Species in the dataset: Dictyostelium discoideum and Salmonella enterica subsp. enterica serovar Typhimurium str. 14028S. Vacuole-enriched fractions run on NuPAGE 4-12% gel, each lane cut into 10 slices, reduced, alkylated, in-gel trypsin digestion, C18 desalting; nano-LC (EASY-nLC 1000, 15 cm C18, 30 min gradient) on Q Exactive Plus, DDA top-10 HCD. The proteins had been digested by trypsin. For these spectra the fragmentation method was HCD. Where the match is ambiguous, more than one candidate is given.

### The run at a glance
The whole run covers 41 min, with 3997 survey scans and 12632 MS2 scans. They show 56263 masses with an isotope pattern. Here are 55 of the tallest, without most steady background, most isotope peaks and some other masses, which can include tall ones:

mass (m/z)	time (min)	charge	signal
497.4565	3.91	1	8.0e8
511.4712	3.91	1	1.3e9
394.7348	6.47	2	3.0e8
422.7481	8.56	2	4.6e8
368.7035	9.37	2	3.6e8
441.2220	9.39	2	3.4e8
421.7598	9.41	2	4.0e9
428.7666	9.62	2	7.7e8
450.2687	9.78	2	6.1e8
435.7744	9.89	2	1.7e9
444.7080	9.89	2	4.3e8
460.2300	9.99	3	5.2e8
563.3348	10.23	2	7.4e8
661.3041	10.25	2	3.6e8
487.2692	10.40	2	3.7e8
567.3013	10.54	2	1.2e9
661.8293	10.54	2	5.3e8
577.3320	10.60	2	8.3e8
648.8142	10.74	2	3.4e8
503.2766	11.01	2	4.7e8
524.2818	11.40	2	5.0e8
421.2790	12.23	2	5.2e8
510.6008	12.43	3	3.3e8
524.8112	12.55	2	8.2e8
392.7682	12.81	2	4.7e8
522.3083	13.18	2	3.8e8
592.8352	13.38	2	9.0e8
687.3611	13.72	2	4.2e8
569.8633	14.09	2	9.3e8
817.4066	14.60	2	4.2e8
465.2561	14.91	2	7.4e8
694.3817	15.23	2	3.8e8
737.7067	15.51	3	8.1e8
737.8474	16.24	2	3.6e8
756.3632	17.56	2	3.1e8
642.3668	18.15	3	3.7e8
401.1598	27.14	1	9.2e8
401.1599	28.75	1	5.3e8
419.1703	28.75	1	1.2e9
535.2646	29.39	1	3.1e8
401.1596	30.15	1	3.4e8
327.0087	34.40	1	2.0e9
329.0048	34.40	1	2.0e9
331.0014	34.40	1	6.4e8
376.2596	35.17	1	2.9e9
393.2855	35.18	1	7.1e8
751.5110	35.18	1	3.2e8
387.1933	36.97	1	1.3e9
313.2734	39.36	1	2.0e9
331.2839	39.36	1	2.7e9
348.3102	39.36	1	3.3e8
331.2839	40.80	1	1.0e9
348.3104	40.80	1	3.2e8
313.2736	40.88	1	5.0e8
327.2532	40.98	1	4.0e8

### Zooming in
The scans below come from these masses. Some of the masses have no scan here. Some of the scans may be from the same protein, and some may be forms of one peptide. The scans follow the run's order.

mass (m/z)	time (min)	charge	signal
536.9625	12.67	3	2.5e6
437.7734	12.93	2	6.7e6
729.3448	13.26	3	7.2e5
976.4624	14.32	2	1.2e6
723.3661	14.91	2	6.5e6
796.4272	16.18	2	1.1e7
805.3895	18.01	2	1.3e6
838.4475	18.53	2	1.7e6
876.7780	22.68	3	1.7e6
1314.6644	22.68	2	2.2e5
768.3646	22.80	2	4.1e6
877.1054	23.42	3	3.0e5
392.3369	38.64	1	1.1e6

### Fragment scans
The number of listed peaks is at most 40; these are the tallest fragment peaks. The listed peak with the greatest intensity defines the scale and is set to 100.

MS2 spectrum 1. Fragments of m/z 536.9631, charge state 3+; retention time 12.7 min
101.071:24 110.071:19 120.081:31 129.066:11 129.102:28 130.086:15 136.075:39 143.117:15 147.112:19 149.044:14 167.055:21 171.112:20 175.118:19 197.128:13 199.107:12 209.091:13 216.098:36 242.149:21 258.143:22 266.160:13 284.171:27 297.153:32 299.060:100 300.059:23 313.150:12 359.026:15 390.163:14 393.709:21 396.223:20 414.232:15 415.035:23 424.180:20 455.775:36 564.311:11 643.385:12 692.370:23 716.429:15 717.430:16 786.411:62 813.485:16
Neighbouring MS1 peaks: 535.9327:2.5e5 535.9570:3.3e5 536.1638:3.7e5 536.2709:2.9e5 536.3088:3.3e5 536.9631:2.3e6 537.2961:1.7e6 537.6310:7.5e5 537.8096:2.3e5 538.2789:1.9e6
First choice: QTIAPAQLPEYIHK
Confidence: 0.90
Protein: Bifunctional purine synthesis protein purC/E (purC/E, Q54QE4)
Fragment matches:
101.071 24 a1
110.071 19 H immonium
120.081 31 ?
129.066 11 ?
129.102 28 y1-18
130.086 15 y1-17
136.075 39 Y immonium
143.117 15 ?
147.112 19 y1
149.044 14 ?
167.055 21 ?
171.112 20 ?
175.118 19 ?
197.128 13 ?
199.107 12 ?
209.091 13 ?
216.098 36 ?
242.149 21 ?
258.143 22 ?
266.160 13 y2-18
284.171 27 y2
297.153 32 internal PAQ
299.060 100 ?
300.059 23 ?
313.150 12 ?
359.026 15 ?
390.163 14 internal PEY
393.709 21 y6^2
396.223 20 b4-18
414.232 15 b4
415.035 23 ?
424.180 20 ?
455.775 36 ?
564.311 11 b6-18
643.385 12 ?
692.370 23 b7-18
716.429 15 ?
717.430 16 ?
786.411 62 y6
813.485 16 ?

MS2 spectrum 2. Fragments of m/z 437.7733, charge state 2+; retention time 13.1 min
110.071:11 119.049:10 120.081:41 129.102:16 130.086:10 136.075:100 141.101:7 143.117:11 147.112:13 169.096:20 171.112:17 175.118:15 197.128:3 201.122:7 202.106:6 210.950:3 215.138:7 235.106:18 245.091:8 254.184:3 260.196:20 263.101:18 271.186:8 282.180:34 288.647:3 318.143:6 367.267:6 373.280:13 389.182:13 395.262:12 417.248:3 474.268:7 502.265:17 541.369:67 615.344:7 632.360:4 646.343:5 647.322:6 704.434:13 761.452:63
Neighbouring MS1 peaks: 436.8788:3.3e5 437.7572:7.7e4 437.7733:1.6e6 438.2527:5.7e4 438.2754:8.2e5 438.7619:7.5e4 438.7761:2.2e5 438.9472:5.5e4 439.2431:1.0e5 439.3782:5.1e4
First choice: IGYPAILK
Confidence: 0.99
Protein: Bifunctional purine synthesis protein purC/E (purC/E, Q54QE4)
Fragment matches:
110.071 11 ?
119.049 10 ?
120.081 41 ?
129.102 16 y1-18
130.086 10 y1-17
136.075 100 Y immonium
141.101 7 internal PA-28
143.117 11 a2
147.112 13 y1
169.096 20 internal PA
171.112 17 b2
175.118 15 ?
197.128 3 ?
201.122 7 ?
202.106 6 ?
210.950 3 ?
215.138 7 ?
235.106 18 ?
245.091 8 ?
254.184 3 ?
260.196 20 y2
263.101 18 ?
271.186 8 y5^2
282.180 34 internal PAI
288.647 3 ?
318.143 6 internal GYP
367.267 6 ?
373.280 13 y3
389.182 13 internal GYPA
395.262 12 internal PAIL
417.248 3 ?
474.268 7 a5
502.265 17 b5
541.369 67 y5
615.344 7 b6
632.360 4 ?
646.343 5 ?
647.322 6 ?
704.434 13 y6
761.452 63 y7

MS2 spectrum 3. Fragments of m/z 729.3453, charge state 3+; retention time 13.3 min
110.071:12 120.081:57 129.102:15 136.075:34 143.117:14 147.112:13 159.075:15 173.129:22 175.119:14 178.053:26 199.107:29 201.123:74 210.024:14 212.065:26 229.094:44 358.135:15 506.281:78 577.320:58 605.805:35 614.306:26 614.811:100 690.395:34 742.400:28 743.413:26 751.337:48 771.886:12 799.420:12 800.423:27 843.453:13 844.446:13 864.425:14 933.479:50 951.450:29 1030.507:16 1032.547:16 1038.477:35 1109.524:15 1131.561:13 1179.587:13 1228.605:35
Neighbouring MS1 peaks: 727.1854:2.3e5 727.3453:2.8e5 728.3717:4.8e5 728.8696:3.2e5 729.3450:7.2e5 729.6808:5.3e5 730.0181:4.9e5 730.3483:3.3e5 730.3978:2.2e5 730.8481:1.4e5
First choice: NNETGQYSLM(+15.99)VNELAPRPH
Confidence: 0.99
Protein: Bifunctional purine synthesis protein purC/E (purC/E, Q54QE4)
Fragment matches:
110.071 12 H immonium
120.081 57 ?
129.102 15 ?
136.075 34 Y immonium
143.117 14 ?
147.112 13 ?
159.075 15 ?
173.129 22 ?
175.119 14 ?
178.053 26 ?
199.107 29 ?
201.123 74 ?
210.024 14 ?
212.065 26 b2-17
229.094 44 b2
358.135 15 b3
506.281 78 y4
577.320 58 y5
605.805 35 ?
614.306 26 ?
614.811 100 ?
690.395 34 y6
742.400 28 ?
743.413 26 ?
751.337 48 ?
771.886 12 y13^2
799.420 12 ?
800.423 27 ?
843.453 13 ?
844.446 13 ?
864.425 14 y15^2
933.479 50 y8
951.450 29 ?
1030.507 16 ?
1032.547 16 y9
1038.477 35 ?
1109.524 15 ?
1131.561 13 ?
1179.587 13 y10
1228.605 35 ?

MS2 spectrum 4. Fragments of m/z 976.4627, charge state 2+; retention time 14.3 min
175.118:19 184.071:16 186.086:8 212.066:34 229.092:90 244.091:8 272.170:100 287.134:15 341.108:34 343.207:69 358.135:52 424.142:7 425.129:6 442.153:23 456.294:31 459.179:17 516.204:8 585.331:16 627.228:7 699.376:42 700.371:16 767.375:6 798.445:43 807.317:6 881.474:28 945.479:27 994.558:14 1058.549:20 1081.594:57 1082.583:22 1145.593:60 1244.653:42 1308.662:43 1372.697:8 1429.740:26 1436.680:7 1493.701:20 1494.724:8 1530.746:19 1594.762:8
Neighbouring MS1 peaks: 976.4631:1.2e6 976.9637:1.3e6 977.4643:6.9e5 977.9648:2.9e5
Compared with scan 3, this peptide measures about 234.10 Da lighter. Recurring here: scan 3's b2 and b3. Moved by the same mass: that scan's y4 to 272.170 (y2 here), y6 to 456.294 (y4 here), y8 to 699.376 (y6 here), y9 to 798.445 (y7 here), y10 to 945.479 (y8 here).
First choice: NNETGQYSLM(+15.99)VNELAPR
Confidence: 0.99
Protein: Bifunctional purine synthesis protein purC/E (purC/E, Q54QE4)
Fragment matches:
175.118 19 y1
184.071 16 ?
186.086 8 internal GQ
212.066 34 b2-17
229.092 90 b2
244.091 8 internal NE
272.170 100 y2
287.134 15 internal TGQ
341.108 34 b3-17
343.207 69 y3
358.135 52 b3
424.142 7 ?
425.129 6 ?
442.153 23 b4-17
456.294 31 y4
459.179 17 b4
516.204 8 b5
585.331 16 y5
627.228 7 b6-17
699.376 42 y6
700.371 16 ?
767.375 6 ?
798.445 43 y7
807.317 6 b7
881.474 28 y8-64
945.479 27 y8
994.558 14 y9-64
1058.549 20 y9
1081.594 57 y10-64
1082.583 22 ?
1145.593 60 y10
1244.653 42 y11-64
1308.662 43 y11
1372.697 8 ?
1429.740 26 y13-64
1436.680 7 ?
1493.701 20 ?
1494.724 8 ?
1530.746 19 ?
1594.762 8 y14

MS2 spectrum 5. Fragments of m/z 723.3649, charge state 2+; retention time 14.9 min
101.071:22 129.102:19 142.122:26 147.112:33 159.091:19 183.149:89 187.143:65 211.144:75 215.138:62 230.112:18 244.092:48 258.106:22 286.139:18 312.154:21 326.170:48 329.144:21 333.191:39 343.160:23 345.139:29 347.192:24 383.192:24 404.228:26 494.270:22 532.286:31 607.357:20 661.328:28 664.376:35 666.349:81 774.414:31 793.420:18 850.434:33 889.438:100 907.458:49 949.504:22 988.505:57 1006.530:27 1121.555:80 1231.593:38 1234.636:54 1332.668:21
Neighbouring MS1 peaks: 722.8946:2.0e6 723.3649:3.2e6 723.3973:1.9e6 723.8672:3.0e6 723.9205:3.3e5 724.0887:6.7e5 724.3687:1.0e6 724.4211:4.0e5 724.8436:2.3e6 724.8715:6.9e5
First choice: LTDQVDLEQAWK
Confidence: 0.99
Protein: Bifunctional purine synthesis protein purC/E (purC/E, Q54QE4)
Fragment matches:
101.071 22 Q immonium
129.102 19 y1-18
142.122 26 ?
147.112 33 y1
159.091 19 W immonium
183.149 89 ?
187.143 65 a2
211.144 75 ?
215.138 62 b2
230.112 18 ?
244.092 48 ?
258.106 22 ?
286.139 18 ?
312.154 21 b3-18
326.170 48 ?
329.144 21 internal EQA
333.191 39 y2
343.160 23 internal DQV
345.139 29 internal TDQ
347.192 24 ?
383.192 24 ?
404.228 26 y3
494.270 22 ?
532.286 31 y4
607.357 20 ?
661.328 28 y5
664.376 35 ?
666.349 81 ?
774.414 31 y6
793.420 18 ?
850.434 33 ?
889.438 100 y7
907.458 49 ?
949.504 22 ?
988.505 57 y8
1006.530 27 ?
1121.555 80 ?
1231.593 38 y10
1234.636 54 ?
1332.668 21 ?

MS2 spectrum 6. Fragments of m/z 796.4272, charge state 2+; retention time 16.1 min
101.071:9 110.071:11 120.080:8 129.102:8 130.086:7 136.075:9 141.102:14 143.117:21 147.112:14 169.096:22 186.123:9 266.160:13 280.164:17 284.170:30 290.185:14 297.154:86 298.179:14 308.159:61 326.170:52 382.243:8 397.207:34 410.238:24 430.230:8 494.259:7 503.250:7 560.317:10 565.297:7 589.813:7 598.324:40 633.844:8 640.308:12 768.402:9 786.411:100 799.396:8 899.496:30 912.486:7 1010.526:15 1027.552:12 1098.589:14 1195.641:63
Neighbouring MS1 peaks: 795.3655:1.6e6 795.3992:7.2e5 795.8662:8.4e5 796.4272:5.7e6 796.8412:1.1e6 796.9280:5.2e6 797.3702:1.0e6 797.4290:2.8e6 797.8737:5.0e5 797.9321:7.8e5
Relative to scan 1, the neutral mass is about 17.03 Da lighter. Shared peaks include that scan's y1, y2 and y6. Moved by the same mass: that scan's b4 to 397.207.
First choice: (-17.03)-QTIAPAQLPEYIHK
Confidence: 0.99
Protein: Bifunctional purine synthesis protein purC/E (purC/E, Q54QE4)
Fragment matches:
101.071 9 Q immonium
110.071 11 H immonium
120.080 8 ?
129.102 8 y1-18
130.086 7 y1-17
136.075 9 Y immonium
141.102 14 internal AP-28
143.117 21 ?
147.112 14 y1
169.096 22 internal AP
186.123 9 ?
266.160 13 y2-18
280.164 17 ?
284.170 30 y2
290.185 14 ?
297.154 86 internal PAQ
298.179 14 ?
308.159 61 b3-18
326.170 52 b3
382.243 8 ?
397.207 34 b4
410.238 24 internal PAQL
430.230 8 ?
494.259 7 b5
503.250 7 internal LPEY
560.317 10 y4
565.297 7 b6
589.813 7 y10-17^2
598.324 40 y10^2
633.844 8 y11^2
640.308 12 internal PEYIH
768.402 9 y6-18
786.411 100 y6
799.396 8 ?
899.496 30 y7
912.486 7 ?
1010.526 15 y8-17
1027.552 12 y8
1098.589 14 y9
1195.641 63 y10

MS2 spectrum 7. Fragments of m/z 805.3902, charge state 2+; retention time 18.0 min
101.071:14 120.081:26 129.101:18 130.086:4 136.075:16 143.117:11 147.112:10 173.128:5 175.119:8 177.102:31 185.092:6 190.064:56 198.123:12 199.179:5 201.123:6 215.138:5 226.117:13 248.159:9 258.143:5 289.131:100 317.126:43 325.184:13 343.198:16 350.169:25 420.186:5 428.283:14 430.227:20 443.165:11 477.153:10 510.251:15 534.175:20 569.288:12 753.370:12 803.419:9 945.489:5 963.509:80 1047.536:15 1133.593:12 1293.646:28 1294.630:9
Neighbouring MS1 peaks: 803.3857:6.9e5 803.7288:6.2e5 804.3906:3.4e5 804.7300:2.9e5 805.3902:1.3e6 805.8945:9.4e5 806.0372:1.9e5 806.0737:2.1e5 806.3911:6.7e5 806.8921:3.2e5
First choice: (+57.02)-C(+57.02)VC(+57.02)GLPLGSVDFTK
Confidence: 0.70
Protein: Bifunctional purine synthesis protein purC/E (purC/E, Q54QE4), if the peptide is right
Fragment matches:
101.071 14 ?
120.081 26 F immonium
129.101 18 y1-18
130.086 4 y1-17
136.075 16 ?
143.117 11 ?
147.112 10 y1
173.128 5 ?
175.119 8 ?
177.102 31 ?
185.092 6 ?
190.064 56 a1
198.123 12 ?
199.179 5 ?
201.123 6 ?
215.138 5 ?
226.117 13 ?
248.159 9 y2
258.143 5 internal LGS
289.131 100 a2
317.126 43 b2
325.184 13 ?
343.198 16 ?
350.169 25 ?
420.186 5 ?
428.283 14 ?
430.227 20 ?
443.165 11 ?
477.153 10 b3
510.251 15 y4
534.175 20 b4
569.288 12 internal PLGSVD
753.370 12 y7
803.419 9 ?
945.489 5 y9-18
963.509 80 y9
1047.536 15 ?
1133.593 12 ?
1293.646 28 y12
1294.630 9 ?

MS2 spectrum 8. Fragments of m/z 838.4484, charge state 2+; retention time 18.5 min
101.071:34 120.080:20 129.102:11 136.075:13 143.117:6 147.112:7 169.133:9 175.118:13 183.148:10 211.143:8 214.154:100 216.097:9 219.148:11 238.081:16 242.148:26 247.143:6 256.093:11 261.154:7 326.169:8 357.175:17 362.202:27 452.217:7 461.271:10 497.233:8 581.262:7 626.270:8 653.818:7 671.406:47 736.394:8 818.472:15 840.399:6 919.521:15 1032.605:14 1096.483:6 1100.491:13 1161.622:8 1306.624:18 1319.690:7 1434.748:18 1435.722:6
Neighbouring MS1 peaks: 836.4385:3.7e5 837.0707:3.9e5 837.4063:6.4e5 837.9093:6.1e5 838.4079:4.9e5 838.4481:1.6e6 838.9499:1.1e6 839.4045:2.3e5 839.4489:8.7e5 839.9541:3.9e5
First choice: (+57.02)-ALDGTELTFPLVTNK
Confidence: 0.65
Protein: Bifunctional purine synthesis protein purC/E (purC/E, Q54QE4), if the peptide is right
Fragment matches:
101.071 34 a1
120.080 20 F immonium
129.102 11 y1-18
136.075 13 ?
143.117 6 ?
147.112 7 y1
169.133 9 ?
175.118 13 ?
183.148 10 internal PL-28
211.143 8 internal PL
214.154 100 a2
216.097 9 internal TN
219.148 11 ?
238.081 16 ?
242.148 26 b2
247.143 6 ?
256.093 11 ?
261.154 7 y2
326.169 8 ?
357.175 17 b3
362.202 27 y3
452.217 7 ?
461.271 10 y4
497.233 8 b5-18
581.262 7 ?
626.270 8 b6-18
653.818 7 ?
671.406 47 y6
736.394 8 ?
818.472 15 y7
840.399 6 b8-18
919.521 15 y8
1032.605 14 y9
1096.483 6 ?
1100.491 13 ?
1161.622 8 ?
1306.624 18 ?
1319.690 7 ?
1434.748 18 y13
1435.722 6 ?

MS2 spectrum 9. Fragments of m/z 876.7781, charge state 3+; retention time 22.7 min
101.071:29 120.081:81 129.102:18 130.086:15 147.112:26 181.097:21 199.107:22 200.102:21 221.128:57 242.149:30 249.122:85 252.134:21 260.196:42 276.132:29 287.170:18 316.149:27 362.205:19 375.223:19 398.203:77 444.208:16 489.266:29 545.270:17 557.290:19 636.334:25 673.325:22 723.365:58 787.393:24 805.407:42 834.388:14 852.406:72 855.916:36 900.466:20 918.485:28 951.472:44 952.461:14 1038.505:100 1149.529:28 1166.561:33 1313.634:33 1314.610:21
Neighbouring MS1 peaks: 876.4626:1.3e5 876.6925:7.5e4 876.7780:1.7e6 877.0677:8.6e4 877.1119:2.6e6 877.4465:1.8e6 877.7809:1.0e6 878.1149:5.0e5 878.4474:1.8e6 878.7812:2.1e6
First choice: TFIQSLDIPTAQFQSVESFNDLK
Confidence: 0.99
Protein: Bifunctional purine synthesis protein purC/E (purC/E, Q54QE4)
Fragment matches:
101.071 29 Q immonium
120.081 81 F immonium
129.102 18 y1-18
130.086 15 y1-17
147.112 26 y1
181.097 21 internal PT-18
199.107 22 internal PT
200.102 21 internal AQ
221.128 57 a2
242.149 30 internal IQ
249.122 85 b2
252.134 21 ?
260.196 42 y2
276.132 29 internal QF
287.170 18 ?
316.149 27 internal SLD
362.205 19 b3
375.223 19 y3
398.203 77 internal PTAQ
444.208 16 internal QSLD
489.266 29 y4
545.270 17 internal PTAQF
557.290 19 ?
636.334 25 y5
673.325 22 internal PTAQFQ
723.365 58 y6
787.393 24 b7-18
805.407 42 b7
834.388 14 y7-18
852.406 72 y7
855.916 36 y15^2
900.466 20 ?
918.485 28 b8
951.472 44 y8
952.461 14 ?
1038.505 100 y9
1149.529 28 y10-17
1166.561 33 y10
1313.634 33 y11
1314.610 21 ?

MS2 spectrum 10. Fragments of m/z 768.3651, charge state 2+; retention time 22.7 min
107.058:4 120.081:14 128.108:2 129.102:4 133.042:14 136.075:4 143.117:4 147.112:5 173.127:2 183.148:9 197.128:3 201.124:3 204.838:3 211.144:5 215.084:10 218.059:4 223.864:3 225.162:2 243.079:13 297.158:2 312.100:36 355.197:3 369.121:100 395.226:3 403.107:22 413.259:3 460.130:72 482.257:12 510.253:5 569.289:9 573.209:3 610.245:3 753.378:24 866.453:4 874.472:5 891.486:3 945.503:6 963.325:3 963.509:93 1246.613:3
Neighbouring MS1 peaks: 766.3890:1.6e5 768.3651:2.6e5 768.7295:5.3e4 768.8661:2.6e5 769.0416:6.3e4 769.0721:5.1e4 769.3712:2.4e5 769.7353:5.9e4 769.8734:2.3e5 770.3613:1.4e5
First choice: C(+39.99)VC(+57.02)GLPLGSVDFTK
Confidence: 0.75
Protein: Bifunctional purine synthesis protein purC/E (purC/E, Q54QE4), if the peptide is right
Fragment matches:
107.058 4 ?
120.081 14 F immonium
128.108 2 ?
129.102 4 y1-18
133.042 14 C(cam) immonium
136.075 4 ?
143.117 4 ?
147.112 5 y1
173.127 2 ?
183.148 9 internal LP-28
197.128 3 ?
201.124 3 ?
204.838 3 ?
211.144 5 internal LP
215.084 10 a2
218.059 4 internal C(+57.02)G
223.864 3 ?
225.162 2 ?
243.079 13 b2
297.158 2 ?
312.100 36 ?
355.197 3 internal PLGS
369.121 100 ?
395.226 3 y3
403.107 22 b3
413.259 3 ?
460.130 72 b4
482.257 12 y9^2
510.253 5 y4
569.289 9 internal PLGSVD
573.209 3 b5
610.245 3 ?
753.378 24 y7
866.453 4 y8
874.472 5 ?
891.486 3 ?
945.503 6 y9-18
963.325 3 ?
963.509 93 y9
1246.613 3 ?

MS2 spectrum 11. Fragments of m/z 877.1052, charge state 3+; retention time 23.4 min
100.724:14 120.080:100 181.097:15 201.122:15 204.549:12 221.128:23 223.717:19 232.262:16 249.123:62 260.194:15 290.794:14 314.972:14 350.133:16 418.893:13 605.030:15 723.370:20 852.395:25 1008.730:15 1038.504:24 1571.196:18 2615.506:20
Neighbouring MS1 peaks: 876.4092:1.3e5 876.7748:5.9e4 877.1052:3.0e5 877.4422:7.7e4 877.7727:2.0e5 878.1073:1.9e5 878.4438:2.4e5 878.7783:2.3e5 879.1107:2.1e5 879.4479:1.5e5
First choice: TFIQ(+0.98)SLDIPTAQFQSVESFNDLK
Confidence: 0.20
Alternatives: TFIQSLDIPTAQ(+0.98)FQSVESFNDLK (confidence 0.20); TFIQSLDIPTAQFQ(+0.98)SVESFNDLK (confidence 0.15)
Protein: Bifunctional purine synthesis protein purC/E (purC/E, Q54QE4), if the peptide is right
Fragment matches, taking the likeliest candidate:
100.724 14 ?
120.080 100 F immonium
181.097 15 ?
201.122 15 internal SL
204.549 12 ?
221.128 23 a2
223.717 19 ?
232.262 16 ?
249.123 62 b2
260.194 15 y2
290.794 14 ?
314.972 14 ?
350.133 16 ?
418.893 13 ?
605.030 15 ?
723.370 20 y6
852.395 25 y7
1008.730 15 ?
1038.504 24 y9
1571.196 18 ?
2615.506 20 ?

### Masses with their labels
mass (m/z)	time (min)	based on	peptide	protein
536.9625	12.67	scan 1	QTIAPAQLPEYIHK	purC/E
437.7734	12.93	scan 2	IGYPAILK	purC/E
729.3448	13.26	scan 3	NNETGQYSLM(+15.99)VNELAPRPH	purC/E
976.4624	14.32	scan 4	NNETGQYSLM(+15.99)VNELAPR	purC/E
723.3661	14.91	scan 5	LTDQVDLEQAWK	purC/E
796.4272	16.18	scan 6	(-17.03)-QTIAPAQLPEYIHK	purC/E
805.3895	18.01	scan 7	(+57.02)-C(+57.02)VC(+57.02)GLPLGSVDFTK (uncertain)	purC/E, if the peptide is right
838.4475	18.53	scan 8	(+57.02)-ALDGTELTFPLVTNK (uncertain)	purC/E, if the peptide is right
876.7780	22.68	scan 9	TFIQSLDIPTAQFQSVESFNDLK	purC/E
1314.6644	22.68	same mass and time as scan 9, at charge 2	TFIQSLDIPTAQFQSVESFNDLK	purC/E
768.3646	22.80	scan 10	C(+39.99)VC(+57.02)GLPLGSVDFTK (uncertain)	purC/E, if the peptide is right
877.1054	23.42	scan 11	TFIQ(+0.98)SLDIPTAQFQSVESFNDLK (only a guess)	purC/E, if the peptide is right
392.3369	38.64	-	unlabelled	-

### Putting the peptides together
- Scans 1, 2, 3, 4, 5, 6 and 9: 6 peptides of Bifunctional purine synthesis protein purC/E (purC/E, Q54QE4). These scans cover residues 733-755, 761-768, 782-793, 845-858 and 886-904 of its 997 residues. Scans 7, 8, 10 and 11 may belong here too.